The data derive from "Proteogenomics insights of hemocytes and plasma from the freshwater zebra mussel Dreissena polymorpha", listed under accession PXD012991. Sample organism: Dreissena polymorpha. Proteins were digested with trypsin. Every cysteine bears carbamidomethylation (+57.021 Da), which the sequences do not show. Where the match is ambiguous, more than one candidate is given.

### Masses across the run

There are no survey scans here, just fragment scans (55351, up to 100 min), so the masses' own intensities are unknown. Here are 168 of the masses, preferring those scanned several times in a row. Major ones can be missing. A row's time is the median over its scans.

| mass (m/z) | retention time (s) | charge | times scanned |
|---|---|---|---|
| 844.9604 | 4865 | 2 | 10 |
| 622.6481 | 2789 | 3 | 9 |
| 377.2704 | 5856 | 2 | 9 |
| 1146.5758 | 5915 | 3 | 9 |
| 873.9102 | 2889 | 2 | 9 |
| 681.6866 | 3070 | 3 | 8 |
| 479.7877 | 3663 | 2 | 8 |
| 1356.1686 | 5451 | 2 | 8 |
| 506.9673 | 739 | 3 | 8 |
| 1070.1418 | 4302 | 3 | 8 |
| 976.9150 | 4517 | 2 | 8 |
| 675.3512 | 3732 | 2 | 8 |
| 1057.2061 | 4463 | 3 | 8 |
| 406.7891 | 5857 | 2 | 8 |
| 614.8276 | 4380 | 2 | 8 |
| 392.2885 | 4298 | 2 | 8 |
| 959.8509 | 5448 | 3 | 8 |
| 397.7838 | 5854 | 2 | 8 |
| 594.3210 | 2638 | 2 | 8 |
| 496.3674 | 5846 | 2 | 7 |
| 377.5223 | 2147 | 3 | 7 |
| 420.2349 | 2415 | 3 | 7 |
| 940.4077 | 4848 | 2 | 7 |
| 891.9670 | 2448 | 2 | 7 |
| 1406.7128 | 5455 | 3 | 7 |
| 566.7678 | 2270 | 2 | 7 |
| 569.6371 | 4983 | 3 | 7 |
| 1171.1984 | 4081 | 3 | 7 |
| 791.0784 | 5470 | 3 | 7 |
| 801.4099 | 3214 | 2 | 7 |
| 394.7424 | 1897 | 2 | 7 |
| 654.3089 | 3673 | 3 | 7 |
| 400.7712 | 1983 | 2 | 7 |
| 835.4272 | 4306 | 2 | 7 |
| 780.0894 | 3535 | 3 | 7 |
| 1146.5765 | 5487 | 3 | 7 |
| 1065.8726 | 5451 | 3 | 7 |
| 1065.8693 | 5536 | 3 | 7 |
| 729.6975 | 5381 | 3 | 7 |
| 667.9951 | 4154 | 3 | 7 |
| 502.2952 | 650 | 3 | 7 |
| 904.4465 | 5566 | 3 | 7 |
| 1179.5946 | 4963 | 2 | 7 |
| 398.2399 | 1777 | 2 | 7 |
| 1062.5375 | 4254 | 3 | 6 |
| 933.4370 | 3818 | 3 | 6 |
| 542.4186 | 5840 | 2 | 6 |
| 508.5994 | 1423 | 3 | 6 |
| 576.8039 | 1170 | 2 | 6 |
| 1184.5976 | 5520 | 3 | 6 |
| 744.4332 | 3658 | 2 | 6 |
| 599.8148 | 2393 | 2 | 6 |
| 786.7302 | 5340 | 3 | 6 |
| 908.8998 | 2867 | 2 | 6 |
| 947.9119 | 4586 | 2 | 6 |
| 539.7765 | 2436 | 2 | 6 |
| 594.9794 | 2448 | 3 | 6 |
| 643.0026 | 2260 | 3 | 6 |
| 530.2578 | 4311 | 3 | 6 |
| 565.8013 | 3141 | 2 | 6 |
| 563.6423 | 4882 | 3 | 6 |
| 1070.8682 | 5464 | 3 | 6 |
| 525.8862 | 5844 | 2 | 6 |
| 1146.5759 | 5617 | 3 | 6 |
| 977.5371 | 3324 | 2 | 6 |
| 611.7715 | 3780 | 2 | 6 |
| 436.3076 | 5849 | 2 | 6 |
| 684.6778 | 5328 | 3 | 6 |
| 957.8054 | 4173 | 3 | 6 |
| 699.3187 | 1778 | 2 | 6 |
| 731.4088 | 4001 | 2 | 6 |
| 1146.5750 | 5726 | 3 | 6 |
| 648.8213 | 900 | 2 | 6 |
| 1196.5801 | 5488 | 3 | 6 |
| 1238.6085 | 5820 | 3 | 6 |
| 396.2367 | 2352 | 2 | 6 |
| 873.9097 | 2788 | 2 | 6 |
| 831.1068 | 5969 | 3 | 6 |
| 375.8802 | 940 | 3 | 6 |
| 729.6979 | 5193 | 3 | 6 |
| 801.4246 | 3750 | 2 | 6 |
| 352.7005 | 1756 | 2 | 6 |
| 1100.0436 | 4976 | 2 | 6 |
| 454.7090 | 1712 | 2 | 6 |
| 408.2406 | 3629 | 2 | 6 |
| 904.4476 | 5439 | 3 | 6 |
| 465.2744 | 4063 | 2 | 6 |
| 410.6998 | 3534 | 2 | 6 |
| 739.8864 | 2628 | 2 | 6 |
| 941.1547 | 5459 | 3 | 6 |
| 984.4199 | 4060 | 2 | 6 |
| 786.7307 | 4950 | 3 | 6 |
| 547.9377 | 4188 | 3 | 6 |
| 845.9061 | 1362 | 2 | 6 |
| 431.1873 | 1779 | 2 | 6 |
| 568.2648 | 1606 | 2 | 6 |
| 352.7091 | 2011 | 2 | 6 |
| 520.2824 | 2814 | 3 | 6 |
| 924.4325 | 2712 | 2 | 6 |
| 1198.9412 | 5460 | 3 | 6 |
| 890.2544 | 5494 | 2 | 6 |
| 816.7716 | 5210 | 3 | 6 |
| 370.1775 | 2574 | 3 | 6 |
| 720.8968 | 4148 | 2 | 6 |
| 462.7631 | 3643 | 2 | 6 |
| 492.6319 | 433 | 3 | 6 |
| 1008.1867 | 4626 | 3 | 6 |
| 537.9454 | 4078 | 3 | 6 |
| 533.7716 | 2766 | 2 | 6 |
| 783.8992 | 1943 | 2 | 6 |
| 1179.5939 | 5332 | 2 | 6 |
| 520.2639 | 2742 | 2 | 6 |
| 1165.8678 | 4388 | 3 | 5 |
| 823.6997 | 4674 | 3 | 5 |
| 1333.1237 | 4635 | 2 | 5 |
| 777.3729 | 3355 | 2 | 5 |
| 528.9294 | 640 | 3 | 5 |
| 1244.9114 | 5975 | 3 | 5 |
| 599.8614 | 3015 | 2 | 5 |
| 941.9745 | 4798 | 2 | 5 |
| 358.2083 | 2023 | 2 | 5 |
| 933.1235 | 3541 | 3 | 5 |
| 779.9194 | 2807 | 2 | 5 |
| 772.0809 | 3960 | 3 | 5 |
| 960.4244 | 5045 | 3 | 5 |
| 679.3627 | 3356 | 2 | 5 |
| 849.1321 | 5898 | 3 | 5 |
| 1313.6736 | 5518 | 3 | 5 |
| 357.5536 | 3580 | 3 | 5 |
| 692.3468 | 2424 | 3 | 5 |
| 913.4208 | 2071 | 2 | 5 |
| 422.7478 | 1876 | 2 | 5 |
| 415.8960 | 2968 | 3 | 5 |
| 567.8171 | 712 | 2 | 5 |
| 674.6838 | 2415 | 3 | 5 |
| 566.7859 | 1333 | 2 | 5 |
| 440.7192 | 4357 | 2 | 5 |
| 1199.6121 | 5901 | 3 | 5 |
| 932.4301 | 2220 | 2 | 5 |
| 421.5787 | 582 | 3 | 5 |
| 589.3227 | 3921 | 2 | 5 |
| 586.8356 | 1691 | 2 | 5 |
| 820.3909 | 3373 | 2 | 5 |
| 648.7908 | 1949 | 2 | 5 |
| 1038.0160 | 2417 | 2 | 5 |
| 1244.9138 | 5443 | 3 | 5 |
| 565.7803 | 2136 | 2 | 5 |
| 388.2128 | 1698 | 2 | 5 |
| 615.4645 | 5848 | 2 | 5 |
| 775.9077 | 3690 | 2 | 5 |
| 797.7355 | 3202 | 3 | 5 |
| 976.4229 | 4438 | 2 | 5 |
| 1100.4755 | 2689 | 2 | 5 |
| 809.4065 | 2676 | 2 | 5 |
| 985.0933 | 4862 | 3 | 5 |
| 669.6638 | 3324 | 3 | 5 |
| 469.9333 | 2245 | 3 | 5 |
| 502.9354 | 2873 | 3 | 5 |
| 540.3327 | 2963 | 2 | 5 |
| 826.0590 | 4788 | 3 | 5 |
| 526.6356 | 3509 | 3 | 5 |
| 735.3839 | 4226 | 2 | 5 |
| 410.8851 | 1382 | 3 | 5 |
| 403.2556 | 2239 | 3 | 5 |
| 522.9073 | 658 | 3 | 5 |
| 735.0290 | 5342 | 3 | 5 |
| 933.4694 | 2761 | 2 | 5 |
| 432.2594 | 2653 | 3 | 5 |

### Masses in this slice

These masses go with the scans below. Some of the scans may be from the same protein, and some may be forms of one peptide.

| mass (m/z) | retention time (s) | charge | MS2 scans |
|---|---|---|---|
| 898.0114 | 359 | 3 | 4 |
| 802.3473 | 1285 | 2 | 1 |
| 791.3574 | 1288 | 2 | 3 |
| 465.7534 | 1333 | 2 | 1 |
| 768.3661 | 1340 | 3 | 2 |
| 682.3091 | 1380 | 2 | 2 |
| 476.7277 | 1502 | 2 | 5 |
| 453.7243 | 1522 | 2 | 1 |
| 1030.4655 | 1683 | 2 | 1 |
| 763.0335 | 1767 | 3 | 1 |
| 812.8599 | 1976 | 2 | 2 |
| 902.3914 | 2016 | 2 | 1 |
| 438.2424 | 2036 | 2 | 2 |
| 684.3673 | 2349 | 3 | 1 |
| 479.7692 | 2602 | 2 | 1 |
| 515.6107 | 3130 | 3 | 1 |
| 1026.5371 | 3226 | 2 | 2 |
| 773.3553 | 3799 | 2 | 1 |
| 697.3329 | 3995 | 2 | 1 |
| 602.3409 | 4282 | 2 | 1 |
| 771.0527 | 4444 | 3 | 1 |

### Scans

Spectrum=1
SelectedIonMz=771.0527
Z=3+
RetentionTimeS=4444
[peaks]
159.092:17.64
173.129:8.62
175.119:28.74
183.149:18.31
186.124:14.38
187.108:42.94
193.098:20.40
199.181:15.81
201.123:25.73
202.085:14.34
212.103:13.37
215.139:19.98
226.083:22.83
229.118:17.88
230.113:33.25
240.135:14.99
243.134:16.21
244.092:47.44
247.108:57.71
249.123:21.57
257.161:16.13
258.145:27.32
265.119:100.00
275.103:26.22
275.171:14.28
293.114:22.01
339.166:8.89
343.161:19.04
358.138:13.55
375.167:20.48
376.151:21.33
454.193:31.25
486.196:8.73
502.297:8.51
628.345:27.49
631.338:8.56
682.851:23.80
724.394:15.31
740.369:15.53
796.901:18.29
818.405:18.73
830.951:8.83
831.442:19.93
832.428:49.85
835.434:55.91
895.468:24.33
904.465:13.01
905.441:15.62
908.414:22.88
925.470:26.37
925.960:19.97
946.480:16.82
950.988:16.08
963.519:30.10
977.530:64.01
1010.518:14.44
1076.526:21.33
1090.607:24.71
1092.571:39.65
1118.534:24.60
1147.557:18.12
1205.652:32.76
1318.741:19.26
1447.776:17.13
Best candidate: EYTQENVELLEKGFENLQK
Match probability: 0.99
From: C-1-tetrahydrofolate synthase, cytoplasmic (DPMN_089028, A0A9D4KVM2)
Peaks accounted for:
- 265.119: a2
- 835.434: y7
- 1092.571: y9
- 1205.652: y10
- 963.519: y8
- 258.145: y2-NH3
- 275.103: b2-H2O
- 895.468: y15^2
- 293.114: b2
- 376.151: b3-H2O
- 1318.741: y11
- 343.161: internal-ENV
- 818.405: y7-NH3
- 1447.776: y12
- 257.161: y2-H2O
- 950.988: y16-NH3^2
- 905.441: b15^2
- 724.394: y12^2
- 275.171: y2
- 830.951: y14^2
- 631.338: y5
- 502.297: y4

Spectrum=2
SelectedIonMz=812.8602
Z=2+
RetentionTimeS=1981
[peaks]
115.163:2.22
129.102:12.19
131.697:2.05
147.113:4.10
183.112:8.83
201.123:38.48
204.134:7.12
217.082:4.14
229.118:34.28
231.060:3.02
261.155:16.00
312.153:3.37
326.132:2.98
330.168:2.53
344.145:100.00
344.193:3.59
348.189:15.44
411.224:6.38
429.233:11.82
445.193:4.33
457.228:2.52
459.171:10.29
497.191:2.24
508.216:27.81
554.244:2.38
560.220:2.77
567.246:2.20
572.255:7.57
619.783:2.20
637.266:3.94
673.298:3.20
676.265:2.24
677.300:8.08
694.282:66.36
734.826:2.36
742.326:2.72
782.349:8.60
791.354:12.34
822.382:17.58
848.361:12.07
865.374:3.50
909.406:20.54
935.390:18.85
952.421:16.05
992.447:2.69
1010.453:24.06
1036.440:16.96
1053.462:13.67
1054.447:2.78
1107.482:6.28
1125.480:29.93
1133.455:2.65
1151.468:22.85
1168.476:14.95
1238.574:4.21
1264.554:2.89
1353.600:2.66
Best candidate: LDDLDTSK(carb)GECSGGK
Match probability: 0.90
From: Superoxide dismutase copper/zinc binding domain-containing protein (DPMN_117744, A0A9D4JL19)
Peaks accounted for:
- 344.145: b3
- 694.282: y7
- 201.123: a2
- 229.118: b2
- 508.216: y5
- 1151.468: y11-NH3
- 935.390: y9-NH3
- 1036.440: y10-NH3
- 952.421: y9
- 261.155: y3
- 348.189: y4
- 1168.476: y11
- 1053.462: y10
- 129.102: y1-H2O
- 848.361: y8-NH3
- 429.233: a4
- 459.171: internal-DDLD
- 572.255: b5
- 204.134: y2
- 445.193: internal-DLDT
- 217.082: internal-DT
- 147.113: y1
- 637.266: y6
- 865.374: y8
- 312.153: internal-LDT-H2O
- 673.298: b6
- 231.060: internal-DD
- 326.132: b3-H2O
- 1264.554: y12-NH3
- 742.326: b7-H2O
- 330.168: internal-LDT
- 457.228: b4
- 554.244: b5-H2O
- 676.265: y7-H2O

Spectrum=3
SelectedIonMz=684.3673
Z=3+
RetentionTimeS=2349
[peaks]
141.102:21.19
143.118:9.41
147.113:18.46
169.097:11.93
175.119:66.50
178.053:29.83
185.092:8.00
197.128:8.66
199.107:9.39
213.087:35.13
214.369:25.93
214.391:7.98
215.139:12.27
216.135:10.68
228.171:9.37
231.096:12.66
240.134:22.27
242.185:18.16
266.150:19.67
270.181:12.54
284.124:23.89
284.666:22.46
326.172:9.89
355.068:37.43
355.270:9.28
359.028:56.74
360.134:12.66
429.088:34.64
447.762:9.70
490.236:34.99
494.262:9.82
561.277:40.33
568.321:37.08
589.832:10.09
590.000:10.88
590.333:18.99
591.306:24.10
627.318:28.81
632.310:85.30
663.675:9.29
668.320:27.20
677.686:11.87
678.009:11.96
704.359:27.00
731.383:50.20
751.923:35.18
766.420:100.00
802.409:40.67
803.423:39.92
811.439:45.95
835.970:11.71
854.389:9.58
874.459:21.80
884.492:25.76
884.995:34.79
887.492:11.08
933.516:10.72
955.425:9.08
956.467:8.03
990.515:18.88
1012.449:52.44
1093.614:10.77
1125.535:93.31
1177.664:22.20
Best candidate: APDPPAPVEPSVKPTPPAQR
Match probability: 0.99
From: Katanin p80 WD40 repeat-containing subunit B1 (KATNB1, A0A9D4E742)
Peaks accounted for:
- 766.420: y7
- 175.119: y1
- 568.321: y5
- 751.923: y14^2
- 884.995: y17^2 iso1
- 884.492: y17^2
- 284.124: b3
- 284.666: y5^2
- 1177.664: y11
- 141.102: a2
- 266.150: internal-PPA
- 590.333: y17^3 iso1
- 169.097: b2
- 835.970: y16^2
- 590.000: y17^3
- 326.172: internal-PVE
- 494.262: internal-PAPVE
- 447.762: y8^2

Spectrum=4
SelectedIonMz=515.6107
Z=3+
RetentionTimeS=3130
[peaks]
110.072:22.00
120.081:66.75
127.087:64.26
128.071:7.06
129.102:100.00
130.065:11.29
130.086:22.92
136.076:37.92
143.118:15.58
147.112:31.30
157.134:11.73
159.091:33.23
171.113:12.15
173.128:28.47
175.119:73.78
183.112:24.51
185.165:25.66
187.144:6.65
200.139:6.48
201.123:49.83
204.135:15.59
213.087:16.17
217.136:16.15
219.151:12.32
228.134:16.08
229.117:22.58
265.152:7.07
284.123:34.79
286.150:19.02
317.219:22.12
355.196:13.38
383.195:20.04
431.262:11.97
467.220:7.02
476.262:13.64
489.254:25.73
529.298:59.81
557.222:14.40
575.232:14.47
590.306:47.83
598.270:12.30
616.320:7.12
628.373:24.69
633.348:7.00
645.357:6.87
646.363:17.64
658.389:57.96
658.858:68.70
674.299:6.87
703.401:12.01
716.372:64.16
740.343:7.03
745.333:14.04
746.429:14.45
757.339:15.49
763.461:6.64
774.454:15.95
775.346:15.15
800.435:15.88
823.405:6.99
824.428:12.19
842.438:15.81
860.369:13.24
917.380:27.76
Best candidate: LDINRETITWQR
Match probability: 0.99
From: C-1-tetrahydrofolate synthase, cytoplasmic (DPMN_089028, A0A9D4KVM2)
Peaks accounted for:
- 175.119: y1
- 658.858: y10^2
- 716.372: y11^2
- 201.123: a2
- 590.306: y4
- 159.091: imm W
- 489.254: y3
- 229.117: b2
- 286.150: y2-NH3
- 842.438: b7
- 824.428: b7-H2O
Likely co-fragmented peptide: SLKDDDTLGGLNLGK/3 at m/z 515.94, with y1 147.112, y2 204.135, y3 317.219, y4 431.262, y7 658.389, b6 674.299, b7 775.346

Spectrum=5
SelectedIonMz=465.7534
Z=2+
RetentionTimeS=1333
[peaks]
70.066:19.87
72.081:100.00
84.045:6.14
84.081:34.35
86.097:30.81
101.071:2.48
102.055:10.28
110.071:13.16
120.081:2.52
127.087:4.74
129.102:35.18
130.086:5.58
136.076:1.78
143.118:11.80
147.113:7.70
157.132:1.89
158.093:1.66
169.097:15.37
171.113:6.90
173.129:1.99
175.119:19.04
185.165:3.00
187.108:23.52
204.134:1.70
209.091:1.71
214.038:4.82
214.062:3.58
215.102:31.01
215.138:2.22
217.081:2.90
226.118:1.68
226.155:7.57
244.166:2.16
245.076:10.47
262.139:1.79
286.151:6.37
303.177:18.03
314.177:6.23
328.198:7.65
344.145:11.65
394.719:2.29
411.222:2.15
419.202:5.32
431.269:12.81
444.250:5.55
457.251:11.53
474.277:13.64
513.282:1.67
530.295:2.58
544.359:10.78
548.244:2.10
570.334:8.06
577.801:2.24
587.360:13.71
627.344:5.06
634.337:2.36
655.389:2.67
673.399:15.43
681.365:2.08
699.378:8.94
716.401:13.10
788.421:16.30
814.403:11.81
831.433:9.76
Best candidate: VDELK(carb)QR
Match probability: 0.90
From: Superoxide dismutase copper/zinc binding domain-containing protein (DPMN_117744, A0A9D4JL19)
Peaks accounted for:
- 72.081: imm V
- 215.102: b2
- 86.097: imm L/I
- 187.108: a2
- 175.119: y1
- 303.177: y2
- 587.360: y4
- 474.277: y3
- 716.401: y5
- 814.403: y6-NH3
- 344.145: b3
- 457.251: y3-NH3
- 245.076: internal-DE
- 102.055: imm E
- 831.433: y6
- 699.378: y5-NH3
- 570.334: y4-NH3
- 286.151: y2-NH3
- 84.045: imm E-H2O
- 217.081: internal-DE-CO
- 101.071: imm Q
- 158.093: y1-NH3

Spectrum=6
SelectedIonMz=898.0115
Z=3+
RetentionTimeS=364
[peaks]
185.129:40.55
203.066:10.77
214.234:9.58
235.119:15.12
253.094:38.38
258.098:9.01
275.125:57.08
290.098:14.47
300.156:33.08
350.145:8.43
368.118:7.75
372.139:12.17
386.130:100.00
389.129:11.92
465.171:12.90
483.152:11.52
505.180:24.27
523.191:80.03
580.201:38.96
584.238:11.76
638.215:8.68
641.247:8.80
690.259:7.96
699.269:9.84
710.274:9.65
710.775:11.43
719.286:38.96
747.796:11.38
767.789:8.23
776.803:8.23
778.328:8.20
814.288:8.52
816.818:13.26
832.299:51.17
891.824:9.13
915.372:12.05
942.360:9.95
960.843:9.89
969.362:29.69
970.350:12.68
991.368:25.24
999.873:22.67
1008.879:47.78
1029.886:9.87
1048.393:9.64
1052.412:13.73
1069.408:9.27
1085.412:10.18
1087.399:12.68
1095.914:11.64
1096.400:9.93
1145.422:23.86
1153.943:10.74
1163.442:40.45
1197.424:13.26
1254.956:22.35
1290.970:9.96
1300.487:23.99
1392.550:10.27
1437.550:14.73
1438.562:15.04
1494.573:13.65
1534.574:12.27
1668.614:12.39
Best candidate: IADSDSSPHDDDHHGHHGHDHHDD
Match probability: 0.99
From: Superoxide dismutase copper/zinc binding domain-containing protein (DPMN_117744, A0A9D4JL19)
Peaks accounted for:
- 386.130: y3
- 523.191: y4
- 275.125: internal-HH
- 832.299: y7
- 1008.879: y17^2
- 185.129: b2
- 1163.442: y10
- 580.201: internal-PHDDD
- 719.286: y12^2
- 253.094: y4-H2O^2
- 300.156: b3
- 969.362: y8
- 505.180: y4-H2O
- 1300.487: y11
- 1145.422: y10-H2O
- 999.873: y17-H2O^2
- 235.119: internal-PH
- 1438.562: y12 iso1
- 1437.550: y12
- 290.098: internal-SDS
- 1052.412: y18^2
- 465.171: internal-PHDD
- 1534.574: y13-H2O
- 389.129: internal-ADSD
- 1095.914: y19^2
- 483.152: internal-HDDD
- 710.775: y12-H2O^2 iso1
- 203.066: internal-DS
- 1153.943: b21^2
- 1392.550: b13
- 1085.412: b20^2
- 710.274: y12-H2O^2
- 891.824: y15^2
- 638.215: y5
- 814.288: y7-H2O
- 350.145: internal-PHD
- 776.803: y13^2
- 767.789: y13-H2O^2
- 368.118: y3-H2O

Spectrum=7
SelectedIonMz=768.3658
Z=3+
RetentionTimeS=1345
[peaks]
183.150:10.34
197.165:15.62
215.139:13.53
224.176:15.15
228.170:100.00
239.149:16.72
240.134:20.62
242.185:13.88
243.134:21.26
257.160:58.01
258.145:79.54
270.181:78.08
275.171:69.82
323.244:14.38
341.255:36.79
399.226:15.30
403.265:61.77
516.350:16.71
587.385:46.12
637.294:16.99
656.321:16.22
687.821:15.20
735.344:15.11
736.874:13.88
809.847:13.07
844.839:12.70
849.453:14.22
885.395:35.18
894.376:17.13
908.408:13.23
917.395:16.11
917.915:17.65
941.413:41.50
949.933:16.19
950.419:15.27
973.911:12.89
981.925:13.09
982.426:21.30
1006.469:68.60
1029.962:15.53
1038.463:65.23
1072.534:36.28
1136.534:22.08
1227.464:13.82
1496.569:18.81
Best candidate: VKLESQEDTHGDDM(ox)DALKQK
Match probability: 0.99
From: Superoxide dismutase copper/zinc binding domain-containing protein (DPMN_117744, A0A9D4JL19)
Peaks accounted for:
- 228.170: b2
- 258.145: y2-NH3
- 275.171: y2
- 1006.469: b18-NH3^2
- 1038.463: y18^2
- 403.265: y3
- 257.160: y2-H2O
- 587.385: y5
- 341.255: b3
- 1072.534: y10-CH4SO
- 885.395: y16-CH4SO^2
- 1136.534: y10
- 982.426: y17^2 iso1
- 243.134: internal-LE
- 894.376: b16^2
- 637.294: y11^2
- 516.350: y4
- 917.395: y16^2
- 1029.962: y18-NH3^2
- 687.821: y12^2
- 735.344: y19^3
- 323.244: b3-H2O
- 849.453: y7
- 242.185: internal-KL
- 215.139: internal-LE-CO
- 908.408: y16-H2O^2
- 981.925: y17^2
- 809.847: y14^2

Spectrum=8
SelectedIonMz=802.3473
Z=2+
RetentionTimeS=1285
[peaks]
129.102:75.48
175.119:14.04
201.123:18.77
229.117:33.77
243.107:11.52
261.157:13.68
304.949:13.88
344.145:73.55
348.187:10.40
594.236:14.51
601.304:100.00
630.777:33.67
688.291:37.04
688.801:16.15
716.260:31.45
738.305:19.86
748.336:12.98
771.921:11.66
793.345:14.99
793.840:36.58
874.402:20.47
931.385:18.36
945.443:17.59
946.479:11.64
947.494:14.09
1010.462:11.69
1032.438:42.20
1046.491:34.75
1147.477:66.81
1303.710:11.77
Compared with scan 2, this peptide measures about 21.03 Da lighter. Shared peaks include that scan's b2, b3, y3 and y4. Shifted by that mass: that scan's y9 to 931.385, y10 to 1032.438.
Best candidate: LDDLDTSKGECSGGK plus a sodium ion in place of a proton (+21.982 Da), site not determined
Match probability: 0.90
From: Superoxide dismutase copper/zinc binding domain-containing protein (DPMN_117744, A0A9D4JL19)
Peaks accounted for:
- 129.102: y1-H2O
- 344.145: b3
- 1147.477: y11
- 1032.438: y10
- 688.291: y13^2
- 793.840: parent-NH3^2
- 229.117: b2
- 630.777: y12^2
- 716.260: y7
- 201.123: a2
- 931.385: y9
- 945.443: b9
- 793.345: parent-H2O^2
- 261.157: y3
- 348.187: y4

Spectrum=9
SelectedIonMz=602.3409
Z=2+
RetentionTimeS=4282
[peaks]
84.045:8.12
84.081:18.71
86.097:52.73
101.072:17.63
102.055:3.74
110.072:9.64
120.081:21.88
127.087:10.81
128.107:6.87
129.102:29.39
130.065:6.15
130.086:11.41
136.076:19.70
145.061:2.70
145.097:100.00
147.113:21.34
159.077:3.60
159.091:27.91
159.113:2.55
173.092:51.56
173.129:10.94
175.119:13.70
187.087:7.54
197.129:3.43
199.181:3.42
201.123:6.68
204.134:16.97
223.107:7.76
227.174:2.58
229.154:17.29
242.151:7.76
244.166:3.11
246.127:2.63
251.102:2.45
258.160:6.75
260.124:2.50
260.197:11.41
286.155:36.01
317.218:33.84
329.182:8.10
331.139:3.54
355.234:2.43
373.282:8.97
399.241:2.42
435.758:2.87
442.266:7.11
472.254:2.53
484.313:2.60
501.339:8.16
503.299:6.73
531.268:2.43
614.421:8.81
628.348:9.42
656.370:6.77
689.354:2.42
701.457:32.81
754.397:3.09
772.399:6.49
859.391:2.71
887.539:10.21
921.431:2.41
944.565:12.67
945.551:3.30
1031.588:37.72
Best candidate: TASGWSLQLLK
Match probability: 0.99
From: C-1-tetrahydrofolate synthase, cytoplasmic (DPMN_089028, A0A9D4KVM2)
Peaks accounted for:
- 145.097: a2
- 86.097: imm L/I
- 173.092: b2
- 1031.588: y9
- 701.457: y6
- 129.102: y1-H2O
- 159.091: imm W
- 147.113: y1
- 84.081: imm K-NH3
- 101.072: imm Q
- 944.565: y8
- 130.086: y1-NH3
- 260.197: y2
- 173.129: internal-SL-CO
- 887.539: y7
- 373.282: y3
- 614.421: y5
- 501.339: y4
- 84.045: imm Q-NH3
- 329.182: internal-SLQ
- 242.151: internal-LQ
- 442.266: internal-SLQL
- 201.123: internal-SL
- 159.077: internal-AS
- 331.139: internal-SGW
- 199.181: internal-LL-CO
- 435.758: y7-NH3^2
- 145.061: internal-SG
- 484.313: y4-NH3
- 227.174: internal-LL
- 260.124: b3
- 355.234: internal-LQL

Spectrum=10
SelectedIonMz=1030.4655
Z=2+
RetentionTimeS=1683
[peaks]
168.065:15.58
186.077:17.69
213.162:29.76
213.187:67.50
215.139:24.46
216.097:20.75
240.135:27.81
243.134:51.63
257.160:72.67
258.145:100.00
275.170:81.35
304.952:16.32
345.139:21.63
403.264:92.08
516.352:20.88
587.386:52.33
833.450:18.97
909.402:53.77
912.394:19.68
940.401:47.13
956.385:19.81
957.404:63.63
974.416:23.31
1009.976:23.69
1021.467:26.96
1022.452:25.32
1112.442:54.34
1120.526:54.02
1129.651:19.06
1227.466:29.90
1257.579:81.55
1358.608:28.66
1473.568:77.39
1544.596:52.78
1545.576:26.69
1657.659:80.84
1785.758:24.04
Compared with scan 7, the neutral mass is about 243.16 Da lighter. The peaks in common include scan 7's y2, y3, y4 and y5.
Best candidate: LESQEDTHGDDMDALKQK
Match probability: 0.99
From: Superoxide dismutase copper/zinc binding domain-containing protein (DPMN_117744, A0A9D4JL19)
Peaks accounted for:
- 258.145: y2-NH3
- 403.264: y3
- 1257.579: y11
- 275.170: y2
- 1657.659: b15
- 257.160: y2-H2O
- 957.404: b17^2
- 1112.442: b10
- 1120.526: y10
- 909.402: y16^2
- 1544.596: b14
- 587.386: y5
- 243.134: b2
- 940.401: b8
- 1227.466: b11
- 1021.467: parent-H2O^2
- 215.139: a2
- 1785.758: b16
- 345.139: internal-ESQ
- 516.352: y4
- 216.097: internal-SQ
- 833.450: y7

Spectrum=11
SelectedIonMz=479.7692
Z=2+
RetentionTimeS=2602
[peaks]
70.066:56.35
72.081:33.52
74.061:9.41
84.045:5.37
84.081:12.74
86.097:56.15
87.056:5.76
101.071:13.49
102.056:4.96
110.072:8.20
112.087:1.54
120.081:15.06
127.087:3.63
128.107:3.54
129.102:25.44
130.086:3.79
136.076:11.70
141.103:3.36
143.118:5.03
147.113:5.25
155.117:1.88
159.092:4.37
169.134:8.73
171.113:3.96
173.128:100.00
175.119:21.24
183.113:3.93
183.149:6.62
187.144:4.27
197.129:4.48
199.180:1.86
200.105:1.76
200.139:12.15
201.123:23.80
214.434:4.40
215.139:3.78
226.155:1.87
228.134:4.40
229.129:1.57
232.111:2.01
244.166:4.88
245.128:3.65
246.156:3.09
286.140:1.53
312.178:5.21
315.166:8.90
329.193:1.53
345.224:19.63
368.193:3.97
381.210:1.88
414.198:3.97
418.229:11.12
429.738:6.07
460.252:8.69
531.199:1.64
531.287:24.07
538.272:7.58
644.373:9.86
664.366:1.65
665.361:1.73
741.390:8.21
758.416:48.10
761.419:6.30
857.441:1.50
Best candidate: TVNLADVAR
Match probability: 0.99
From: C-1-tetrahydrofolate synthase, cytoplasmic (DPMN_089028, A0A9D4KVM2)
Peaks accounted for:
- 173.128: a2
- 86.097: imm L/I
- 758.416: y7
- 72.081: imm V
- 531.287: y5
- 201.123: b2
- 175.119: y1
- 345.224: y3
- 200.139: internal-NL-CO
- 644.373: y6
- 74.061: a1
- 315.166: b3
- 460.252: y4
- 741.390: y7-NH3
- 87.056: imm N
- 143.118: internal-VA-CO
- 228.134: internal-NL
- 414.198: internal-NLAD
- 171.113: internal-VA
- 183.113: b2-H2O
- 246.156: y2
- 229.129: y2-NH3
- 112.087: imm R-NH3
- 286.140: internal-ADV

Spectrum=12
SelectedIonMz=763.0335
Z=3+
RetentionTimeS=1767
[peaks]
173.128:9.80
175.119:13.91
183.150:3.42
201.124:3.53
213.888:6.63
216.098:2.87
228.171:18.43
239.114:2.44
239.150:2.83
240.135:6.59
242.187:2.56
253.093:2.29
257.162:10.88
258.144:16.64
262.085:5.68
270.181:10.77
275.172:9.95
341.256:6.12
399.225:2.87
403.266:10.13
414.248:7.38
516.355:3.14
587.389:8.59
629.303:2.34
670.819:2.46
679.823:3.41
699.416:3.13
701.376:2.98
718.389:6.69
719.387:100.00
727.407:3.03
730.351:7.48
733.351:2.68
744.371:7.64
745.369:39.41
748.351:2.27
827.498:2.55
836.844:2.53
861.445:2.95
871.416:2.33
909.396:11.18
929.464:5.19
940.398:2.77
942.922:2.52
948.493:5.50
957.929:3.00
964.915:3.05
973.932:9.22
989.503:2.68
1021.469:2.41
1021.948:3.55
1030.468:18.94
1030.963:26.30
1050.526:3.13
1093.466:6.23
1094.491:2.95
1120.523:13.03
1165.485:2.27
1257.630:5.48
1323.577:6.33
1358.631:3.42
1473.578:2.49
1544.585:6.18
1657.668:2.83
Relative to scan 7, this peptide measures about 16.00 Da lighter. Recurring here: that scan's b2, b3, y2, y3, y4 and y5. Shifted by that mass, divided by the ion's charge: that scan's y10 to 1120.523, y11^2 to 629.303, y12^2 to 679.823, y16^2 to 909.396, y17^2 to 973.932.
Best candidate: VKLESQEDTHGDDMDALKQK
Match probability: 0.99
From: Superoxide dismutase copper/zinc binding domain-containing protein (DPMN_117744, A0A9D4JL19)
Peaks accounted for:
- 1030.963: y18^2 iso1
- 1030.468: y18^2
- 228.171: b2
- 258.144: y2-NH3
- 1120.523: y10
- 909.396: y16^2
- 257.162: y2-H2O
- 403.266: y3
- 275.172: y2
- 973.932: y17^2
- 587.389: y5
- 341.256: b3
- 948.493: y8
- 929.464: b8
- 1021.948: y18-NH3^2
- 1358.631: y12
- 679.823: y12^2
- 516.355: y4
- 964.915: y17-H2O^2
- 942.922: b17^2
- 670.819: y12-H2O^2
- 1021.469: y18-H2O^2
- 629.303: y11^2

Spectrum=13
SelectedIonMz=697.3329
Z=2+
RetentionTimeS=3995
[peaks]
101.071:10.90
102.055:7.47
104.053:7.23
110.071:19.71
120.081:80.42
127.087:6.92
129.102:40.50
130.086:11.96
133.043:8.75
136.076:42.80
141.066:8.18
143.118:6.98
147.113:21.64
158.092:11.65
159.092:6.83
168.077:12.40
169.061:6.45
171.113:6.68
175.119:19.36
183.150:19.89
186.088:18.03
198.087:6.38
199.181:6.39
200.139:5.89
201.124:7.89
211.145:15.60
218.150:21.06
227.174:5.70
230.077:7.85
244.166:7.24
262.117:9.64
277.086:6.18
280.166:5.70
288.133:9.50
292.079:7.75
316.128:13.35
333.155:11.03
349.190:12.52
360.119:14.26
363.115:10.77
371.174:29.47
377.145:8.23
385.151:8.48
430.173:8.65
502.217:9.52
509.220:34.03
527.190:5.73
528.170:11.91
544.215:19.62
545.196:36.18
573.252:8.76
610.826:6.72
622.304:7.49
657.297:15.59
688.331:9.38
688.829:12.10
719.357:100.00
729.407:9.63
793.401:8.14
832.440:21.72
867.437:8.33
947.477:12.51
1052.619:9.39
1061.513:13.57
Best candidate: QGFNDLPICMAK
Match probability: 0.99
From: C-1-tetrahydrofolate synthase, cytoplasmic (DPMN_089028, A0A9D4KVM2)
Peaks accounted for:
- 719.357: y6
- 120.081: imm F
- 129.102: y1-H2O
- 545.196: b5-NH3
- 509.220: y4
- 371.174: internal-PIC
- 832.440: y7
- 147.113: y1
- 218.150: y2
- 183.150: internal-LP-CO
- 544.215: b5-H2O
- 186.088: b2
- 211.145: internal-LP
- 657.297: b6-H2O
- 1061.513: y9
- 316.128: b3-NH3
- 349.190: y3
- 947.477: y8
- 168.077: b2-H2O
- 688.829: parent-H2O^2 iso1
- 130.086: y1-NH3
- 158.092: a2
- 333.155: b3
- 101.071: a1
- 363.115: internal-CMA
- 262.117: internal-FN
- 502.217: internal-PICM
- 688.331: parent-H2O^2
- 573.252: internal-PICMA
- 133.043: imm C(cam)
- 430.173: b4-NH3
- 867.437: b8-H2O
- 377.145: internal-FND
- 201.124: y2-NH3
- 230.077: internal-ND
- 292.079: internal-CM
- 622.304: y5
- 104.053: imm M
- 169.061: b2-NH3
- 200.139: y2-H2O

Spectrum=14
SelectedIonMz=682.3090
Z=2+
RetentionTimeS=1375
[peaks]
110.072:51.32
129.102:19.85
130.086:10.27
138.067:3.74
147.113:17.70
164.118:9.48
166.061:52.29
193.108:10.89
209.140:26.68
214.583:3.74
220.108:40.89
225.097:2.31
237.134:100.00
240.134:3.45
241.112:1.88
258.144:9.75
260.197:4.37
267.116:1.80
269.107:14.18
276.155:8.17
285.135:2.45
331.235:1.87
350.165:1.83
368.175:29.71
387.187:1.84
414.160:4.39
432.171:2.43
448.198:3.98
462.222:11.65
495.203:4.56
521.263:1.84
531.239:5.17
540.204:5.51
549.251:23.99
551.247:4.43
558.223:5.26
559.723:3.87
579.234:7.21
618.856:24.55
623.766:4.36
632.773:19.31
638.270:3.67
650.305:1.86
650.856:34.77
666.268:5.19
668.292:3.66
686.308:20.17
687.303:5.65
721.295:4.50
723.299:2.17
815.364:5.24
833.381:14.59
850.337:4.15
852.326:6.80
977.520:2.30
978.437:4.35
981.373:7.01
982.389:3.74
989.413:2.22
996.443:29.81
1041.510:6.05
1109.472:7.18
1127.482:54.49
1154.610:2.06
Best candidate: VHMYFHSGEEK
Match probability: 0.99
From: Superoxide dismutase copper/zinc binding domain-containing protein (DPMN_117744, A0A9D4JL19)
Peaks accounted for:
- 237.134: b2
- 1127.482: y9
- 110.072: imm H
- 996.443: y8
- 368.175: b3
- 209.140: a2
- 549.251: y5
- 686.308: y6
- 129.102: y1-H2O
- 632.773: y10^2
- 147.113: y1
- 833.381: y7
- 269.107: internal-HM
- 462.222: y4
- 130.086: y1-NH3
- 258.144: y2-H2O
- 276.155: y2
- 579.234: internal-HMYF
- 1109.472: y9-H2O
- 815.364: b6
- 531.239: b4
- 623.766: y10-H2O^2
- 978.437: y8-H2O
- 448.198: internal-YFH
- 285.135: internal-FH
- 432.171: internal-HMY
- 225.097: internal-HS
- 241.112: internal-HM-CO
- 387.187: y3-H2O
- 350.165: b3-H2O

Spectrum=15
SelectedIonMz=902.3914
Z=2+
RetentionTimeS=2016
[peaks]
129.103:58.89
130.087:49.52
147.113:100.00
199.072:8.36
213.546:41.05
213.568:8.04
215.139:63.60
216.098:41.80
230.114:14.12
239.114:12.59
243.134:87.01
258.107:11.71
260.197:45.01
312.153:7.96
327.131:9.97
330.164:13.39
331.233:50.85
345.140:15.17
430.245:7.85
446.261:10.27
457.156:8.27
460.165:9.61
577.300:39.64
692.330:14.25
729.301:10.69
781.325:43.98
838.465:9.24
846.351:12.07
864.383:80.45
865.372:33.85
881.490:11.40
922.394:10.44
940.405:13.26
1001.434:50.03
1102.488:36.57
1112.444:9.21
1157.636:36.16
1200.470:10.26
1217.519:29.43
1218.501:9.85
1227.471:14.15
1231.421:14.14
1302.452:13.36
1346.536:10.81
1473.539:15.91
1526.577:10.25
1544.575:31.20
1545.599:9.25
Compared with scan 10, this peptide measures about 256.15 Da lighter. The peaks in common include that scan's b2, b8, b10, b11 and b14. Shifted by that mass: that scan's y3 to 147.113 (y1 here), y4 to 260.197 (y2 here), y5 to 331.233 (y3 here), y7 to 577.300 (y5 here), y10 to 864.383 (y8 here).
Best candidate: LESQEDTHGDDMDALK
Match probability: 0.99
From: Superoxide dismutase copper/zinc binding domain-containing protein (DPMN_117744, A0A9D4JL19)
Peaks accounted for:
- 147.113: y1
- 243.134: b2
- 864.383: y8
- 215.139: a2
- 129.103: y1-H2O
- 331.233: y3
- 1001.434: y9
- 130.087: y1-NH3
- 260.197: y2
- 781.325: y14^2
- 216.098: internal-SQ
- 577.300: y5
- 1102.488: y10
- 1544.575: b14
- 1217.519: y11
- 1473.539: b13
- 345.140: internal-ESQ
- 692.330: y6
- 1227.471: b11
- 230.114: internal-QE-CO
- 330.164: b3
- 940.405: b8
- 239.114: internal-TH
- 846.351: y8-H2O
- 258.107: internal-QE
- 1346.536: y12
- 729.301: y13-NH3^2
- 922.394: b8-H2O
- 446.261: y4
- 1200.470: y11-NH3
- 1526.577: b14-H2O
- 327.131: internal-ESQ-H2O
- 460.165: internal-SQED
- 1112.444: b10
- 312.153: b3-H2O

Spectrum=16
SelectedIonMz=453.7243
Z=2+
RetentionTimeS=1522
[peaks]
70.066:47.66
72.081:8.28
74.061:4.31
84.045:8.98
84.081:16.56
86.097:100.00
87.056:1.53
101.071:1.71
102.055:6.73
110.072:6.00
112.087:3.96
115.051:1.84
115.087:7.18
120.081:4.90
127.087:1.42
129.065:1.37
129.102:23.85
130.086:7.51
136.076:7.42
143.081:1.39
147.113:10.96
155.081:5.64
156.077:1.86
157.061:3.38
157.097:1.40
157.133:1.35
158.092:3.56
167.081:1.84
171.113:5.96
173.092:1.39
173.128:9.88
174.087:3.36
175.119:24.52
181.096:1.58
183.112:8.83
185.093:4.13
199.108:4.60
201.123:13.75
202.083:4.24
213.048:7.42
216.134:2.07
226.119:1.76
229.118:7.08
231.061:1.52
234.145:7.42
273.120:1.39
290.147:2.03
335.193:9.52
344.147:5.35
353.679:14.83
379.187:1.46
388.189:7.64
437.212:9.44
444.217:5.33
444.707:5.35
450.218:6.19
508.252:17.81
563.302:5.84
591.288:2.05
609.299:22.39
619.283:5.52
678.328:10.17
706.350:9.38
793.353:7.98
Relative to scan 8, the neutral mass is about 697.25 Da lighter. Recurring here: that scan's b2 and b3. Moved by the same mass: that scan's y9 to 234.145 (y2 here), y10 to 335.193 (y3 here).
Best candidate: LDDLDTSK
Match probability: 0.99
From: Superoxide dismutase copper/zinc binding domain-containing protein (DPMN_117744, A0A9D4JL19)
Peaks accounted for:
- 86.097: imm L/I
- 129.102: y1-H2O
- 84.081: imm K-NH3
- 201.123: a2
- 147.113: y1
- 678.328: y6
- 335.193: y3
- 793.353: y7
- 130.086: y1-NH3
- 234.145: y2
- 229.118: b2
- 450.218: y4
- 563.302: y5
- 344.147: b3
- 74.061: imm T
- 216.134: y2-H2O

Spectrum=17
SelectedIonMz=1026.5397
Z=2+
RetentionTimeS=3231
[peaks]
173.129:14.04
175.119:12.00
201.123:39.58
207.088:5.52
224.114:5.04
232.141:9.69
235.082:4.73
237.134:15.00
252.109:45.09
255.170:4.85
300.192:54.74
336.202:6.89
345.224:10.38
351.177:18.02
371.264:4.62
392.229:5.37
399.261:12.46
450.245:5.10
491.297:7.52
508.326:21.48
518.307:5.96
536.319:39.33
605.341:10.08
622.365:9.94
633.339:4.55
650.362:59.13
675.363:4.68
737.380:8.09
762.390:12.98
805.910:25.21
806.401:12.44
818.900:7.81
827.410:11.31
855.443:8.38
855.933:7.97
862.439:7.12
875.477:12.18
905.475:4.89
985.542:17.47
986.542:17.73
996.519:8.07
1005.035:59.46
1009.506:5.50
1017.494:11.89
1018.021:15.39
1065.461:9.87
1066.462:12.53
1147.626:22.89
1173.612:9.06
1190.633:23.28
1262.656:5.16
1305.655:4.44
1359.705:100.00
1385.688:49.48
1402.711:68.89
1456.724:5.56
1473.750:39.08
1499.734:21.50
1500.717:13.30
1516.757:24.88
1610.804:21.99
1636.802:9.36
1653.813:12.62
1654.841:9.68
Best candidate: SIVVHNPDGSK(carb)LSCAVIGR
Match probability: 0.80
From: Superoxide dismutase copper/zinc binding domain-containing protein (DPMN_117744, A0A9D4JL19), if the peptide is right
Peaks accounted for:
- 1359.705: b13-H2O
- 1402.711: y13
- 650.362: b6
- 300.192: b3
- 1385.688: y13-NH3
- 252.109: internal-HN
- 201.123: b2
- 536.319: b5
- 1516.757: y14
- 1190.633: y11
- 1499.734: y14-NH3
- 508.326: a5
- 351.177: internal-VHN
- 1018.021: parent-NH3^2
- 237.134: internal-VH
- 173.129: a2
- 762.390: y7
- 1653.813: y15
- 399.261: b4
- 875.477: y8
- 175.119: y1
- 827.410: y15^2
- 345.224: y3
- 622.365: a6
- 232.141: y2
- 1173.612: y11-NH3
- 818.900: y15-NH3^2
- 862.439: b8
- 336.202: internal-VVH
- 518.307: b5-H2O
- 450.245: internal-VVHN
- 224.114: internal-HN-CO
- 675.363: y6
- 371.264: a4
- 633.339: b6-NH3
- 1305.655: y12

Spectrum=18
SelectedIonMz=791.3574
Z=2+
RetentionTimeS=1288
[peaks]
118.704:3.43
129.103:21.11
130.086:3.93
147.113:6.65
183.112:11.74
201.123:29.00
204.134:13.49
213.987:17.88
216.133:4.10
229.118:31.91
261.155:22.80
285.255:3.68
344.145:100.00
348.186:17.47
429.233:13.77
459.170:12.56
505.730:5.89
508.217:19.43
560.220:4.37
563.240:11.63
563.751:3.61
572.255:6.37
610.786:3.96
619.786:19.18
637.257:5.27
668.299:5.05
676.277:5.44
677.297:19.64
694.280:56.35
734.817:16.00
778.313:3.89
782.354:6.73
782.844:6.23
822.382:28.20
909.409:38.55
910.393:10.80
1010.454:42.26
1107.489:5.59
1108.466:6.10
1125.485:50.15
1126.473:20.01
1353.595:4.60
Compared with scan 8, this peptide measures about 21.98 Da lighter. The peaks in common include that scan's b2, b3, y3 and y4. Shifted by that mass, divided by the ion's charge: that scan's y7 to 694.280, y9 to 909.409, y10 to 1010.454, y11 to 1125.485, y12^2 to 619.786.
Best candidate: LDDLDTSKGECSGGK
Match probability: 0.99
From: Superoxide dismutase copper/zinc binding domain-containing protein (DPMN_117744, A0A9D4JL19)
Peaks accounted for:
- 344.145: b3
- 694.280: y7
- 1125.485: y11
- 1010.454: y10
- 909.409: y9
- 229.118: b2
- 201.123: a2
- 822.382: y8
- 261.155: y3
- 129.103: y1-H2O
- 677.297: y13^2
- 508.217: y5
- 619.786: y12^2
- 348.186: y4
- 734.817: y14^2
- 204.134: y2
- 459.170: internal-DDLD
- 563.240: y11^2
- 782.354: parent-H2O^2
- 147.113: y1
- 572.255: b5
- 782.844: parent-NH3^2
- 1108.466: y11-NH3
- 505.730: y10^2
- 676.277: y7-H2O
- 637.257: y6
- 668.299: y13-H2O^2
- 1353.595: y13
- 216.133: internal-SK
- 610.786: y12-H2O^2
- 130.086: y1-NH3

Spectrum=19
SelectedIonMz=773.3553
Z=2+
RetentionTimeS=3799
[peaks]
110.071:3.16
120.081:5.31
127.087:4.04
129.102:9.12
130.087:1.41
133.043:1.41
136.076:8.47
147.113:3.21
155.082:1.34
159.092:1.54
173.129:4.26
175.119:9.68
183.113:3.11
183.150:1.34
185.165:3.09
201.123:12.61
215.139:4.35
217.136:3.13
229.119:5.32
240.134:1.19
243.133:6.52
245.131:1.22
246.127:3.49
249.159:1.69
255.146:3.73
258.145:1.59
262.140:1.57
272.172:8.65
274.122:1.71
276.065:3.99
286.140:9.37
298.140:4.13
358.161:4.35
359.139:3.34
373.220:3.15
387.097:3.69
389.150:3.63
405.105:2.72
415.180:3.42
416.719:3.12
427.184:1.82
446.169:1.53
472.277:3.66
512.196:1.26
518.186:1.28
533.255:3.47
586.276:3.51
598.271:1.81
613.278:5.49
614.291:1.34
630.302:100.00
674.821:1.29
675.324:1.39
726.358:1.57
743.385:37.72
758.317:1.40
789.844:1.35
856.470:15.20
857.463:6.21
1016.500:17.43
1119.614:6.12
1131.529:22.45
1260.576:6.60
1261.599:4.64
Best candidate: GDLEDCILPCTPR
Match probability: 0.99
From: C-1-tetrahydrofolate synthase, cytoplasmic (DPMN_089028, A0A9D4KVM2)
Peaks accounted for:
- 630.302: y5
- 743.385: y6
- 1131.529: y9
- 1016.500: y8
- 856.470: y7
- 201.123: internal-DL-CO
- 175.119: y1
- 286.140: b3
- 272.172: y2
- 1260.576: y10
- 243.133: internal-LE
- 613.278: y5-NH3
- 229.119: internal-DL
- 215.139: internal-LE-CO
- 358.161: internal-DLE
- 276.065: internal-DC
- 255.146: y2-NH3
- 387.097: internal-EDC-H2O
- 389.150: internal-DCI
- 246.127: internal-CI-CO
- 533.255: y4
- 415.180: b4
- 359.139: internal-PCT
- 373.220: y3
- 405.105: internal-EDC
- 274.122: internal-CI
- 258.145: a3
- 726.358: y6-NH3
- 133.043: imm C(cam)
- 512.196: b5-H2O

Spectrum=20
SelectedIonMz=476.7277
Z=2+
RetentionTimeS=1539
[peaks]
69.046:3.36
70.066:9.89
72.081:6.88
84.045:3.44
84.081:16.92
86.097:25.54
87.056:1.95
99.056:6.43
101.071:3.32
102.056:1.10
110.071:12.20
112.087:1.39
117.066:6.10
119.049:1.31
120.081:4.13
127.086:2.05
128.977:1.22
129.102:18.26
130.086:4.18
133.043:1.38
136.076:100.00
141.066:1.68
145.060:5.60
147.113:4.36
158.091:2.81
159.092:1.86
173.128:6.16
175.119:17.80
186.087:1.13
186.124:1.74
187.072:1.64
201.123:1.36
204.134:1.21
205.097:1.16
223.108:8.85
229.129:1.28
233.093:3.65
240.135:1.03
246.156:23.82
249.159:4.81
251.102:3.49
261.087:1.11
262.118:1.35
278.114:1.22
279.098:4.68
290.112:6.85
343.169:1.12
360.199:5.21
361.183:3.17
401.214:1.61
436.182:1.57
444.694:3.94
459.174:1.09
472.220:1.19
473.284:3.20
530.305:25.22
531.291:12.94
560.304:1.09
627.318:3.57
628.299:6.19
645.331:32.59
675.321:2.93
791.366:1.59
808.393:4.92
Best candidate: KFDSDNAR
Match probability: 0.40
From: Uncharacterized protein (DPMN_108780, A0A9D4K9I2), if the peptide is right
Peaks accounted for:
- 246.156: y2
- 175.119: y1
- 84.081: imm K-NH3
- 360.199: y3
- 120.081: imm F
- 158.091: y1-NH3
- 87.056: imm N
- 112.087: imm R-NH3
- 229.129: y2-NH3
- 343.169: y3-NH3

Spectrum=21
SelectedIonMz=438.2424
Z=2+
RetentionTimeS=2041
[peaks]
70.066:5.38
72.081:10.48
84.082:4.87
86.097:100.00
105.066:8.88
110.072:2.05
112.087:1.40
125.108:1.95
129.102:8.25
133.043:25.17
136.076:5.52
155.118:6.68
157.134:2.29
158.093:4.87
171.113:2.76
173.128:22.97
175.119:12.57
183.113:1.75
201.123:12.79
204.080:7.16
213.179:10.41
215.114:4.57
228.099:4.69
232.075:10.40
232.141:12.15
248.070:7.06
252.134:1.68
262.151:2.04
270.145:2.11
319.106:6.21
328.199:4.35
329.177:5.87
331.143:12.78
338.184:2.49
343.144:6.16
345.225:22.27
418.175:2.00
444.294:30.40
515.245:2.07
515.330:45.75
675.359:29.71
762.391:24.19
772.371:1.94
Best candidate: LSCAVIGR
Match probability: 0.99
From: Superoxide dismutase copper/zinc binding domain-containing protein (DPMN_117744, A0A9D4JL19)
Peaks accounted for:
- 86.097: imm L/I
- 515.330: y5
- 444.294: y4
- 675.359: y6
- 133.043: imm C(cam)
- 762.391: y7
- 173.128: a2
- 345.225: y3
- 201.123: b2
- 331.143: internal-CAV
- 175.119: y1
- 232.141: y2
- 72.081: imm V
- 232.075: internal-CA
- 204.080: internal-CA-CO
- 248.070: internal-SC
- 319.106: internal-SCA
- 343.144: b3-H2O
- 158.093: y1-NH3
- 215.114: y2-NH3
- 328.199: y3-NH3
- 171.113: internal-AV
- 338.184: y6^2
- 418.175: internal-SCAV
- 183.113: b2-H2O
- 112.087: imm R-NH3

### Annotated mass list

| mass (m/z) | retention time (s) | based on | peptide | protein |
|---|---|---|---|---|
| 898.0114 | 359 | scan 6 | IADSDSSPHDDDHHGHHGHDHHDD | Superoxide dismutase copper/zinc binding domain-containing protein (A0A9D4JL19) |
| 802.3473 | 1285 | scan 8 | LDDLDTSKGECSGGK with a sodium ion in place of a proton (+21.982 Da) (unlocalised) | Superoxide dismutase copper/zinc binding domain-containing protein (A0A9D4JL19) |
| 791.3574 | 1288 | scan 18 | LDDLDTSKGECSGGK | Superoxide dismutase copper/zinc binding domain-containing protein (A0A9D4JL19) |
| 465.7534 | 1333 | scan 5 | VDELK(carb)QR | Superoxide dismutase copper/zinc binding domain-containing protein (A0A9D4JL19) |
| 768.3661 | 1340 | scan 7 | VKLESQEDTHGDDM(ox)DALKQK | Superoxide dismutase copper/zinc binding domain-containing protein (A0A9D4JL19) |
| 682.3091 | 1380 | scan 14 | VHMYFHSGEEK | Superoxide dismutase copper/zinc binding domain-containing protein (A0A9D4JL19) |
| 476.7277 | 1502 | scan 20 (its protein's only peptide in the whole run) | KFDSDNAR (only a guess) | Uncharacterized protein (A0A9D4K9I2), if the peptide is right (rests on one peptide) |
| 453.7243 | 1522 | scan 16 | LDDLDTSK | Superoxide dismutase copper/zinc binding domain-containing protein (A0A9D4JL19) |
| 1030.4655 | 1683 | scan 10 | LESQEDTHGDDMDALKQK | Superoxide dismutase copper/zinc binding domain-containing protein (A0A9D4JL19) |
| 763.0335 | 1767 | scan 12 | VKLESQEDTHGDDMDALKQK | Superoxide dismutase copper/zinc binding domain-containing protein (A0A9D4JL19) |
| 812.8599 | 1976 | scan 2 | LDDLDTSK(carb)GECSGGK | Superoxide dismutase copper/zinc binding domain-containing protein (A0A9D4JL19) |
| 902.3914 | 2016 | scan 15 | LESQEDTHGDDMDALK | Superoxide dismutase copper/zinc binding domain-containing protein (A0A9D4JL19) |
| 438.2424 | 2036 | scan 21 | LSCAVIGR | Superoxide dismutase copper/zinc binding domain-containing protein (A0A9D4JL19) |
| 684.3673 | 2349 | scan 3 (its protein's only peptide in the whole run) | APDPPAPVEPSVKPTPPAQR | KATNB1 (rests on one peptide) |
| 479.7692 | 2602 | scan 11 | TVNLADVAR | C-1-tetrahydrofolate synthase, cytoplasmic (A0A9D4KVM2) |
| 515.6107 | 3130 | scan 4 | LDINRETITWQR | C-1-tetrahydrofolate synthase, cytoplasmic (A0A9D4KVM2) |
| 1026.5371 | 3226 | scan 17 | SIVVHNPDGSK(carb)LSCAVIGR (uncertain) | Superoxide dismutase copper/zinc binding domain-containing protein (A0A9D4JL19), if the peptide is right |
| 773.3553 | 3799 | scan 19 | GDLEDCILPCTPR | C-1-tetrahydrofolate synthase, cytoplasmic (A0A9D4KVM2) |
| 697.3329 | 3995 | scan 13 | QGFNDLPICMAK | C-1-tetrahydrofolate synthase, cytoplasmic (A0A9D4KVM2) |
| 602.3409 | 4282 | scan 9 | TASGWSLQLLK | C-1-tetrahydrofolate synthase, cytoplasmic (A0A9D4KVM2) |
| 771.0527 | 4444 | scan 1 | EYTQENVELLEKGFENLQK | C-1-tetrahydrofolate synthase, cytoplasmic (A0A9D4KVM2) |

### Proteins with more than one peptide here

- Scans 1, 4, 9, 11, 13 and 19: 6 peptides of C-1-tetrahydrofolate synthase, cytoplasmic (DPMN_089028, A0A9D4KVM2). These scans cover residues 58-70, 119-127, 220-230, 442-453, 643-661 and 776-787 of its 856 residues.
- Scans 2, 5, 6, 7, 8, 10, 12, 14, 15, 16, 18 and 21: 9 peptides of Superoxide dismutase copper/zinc binding domain-containing protein (DPMN_117744, A0A9D4JL19). These scans cover residues 36-88 and 234-265 of its 268 residues. Scan 17 may belong here too.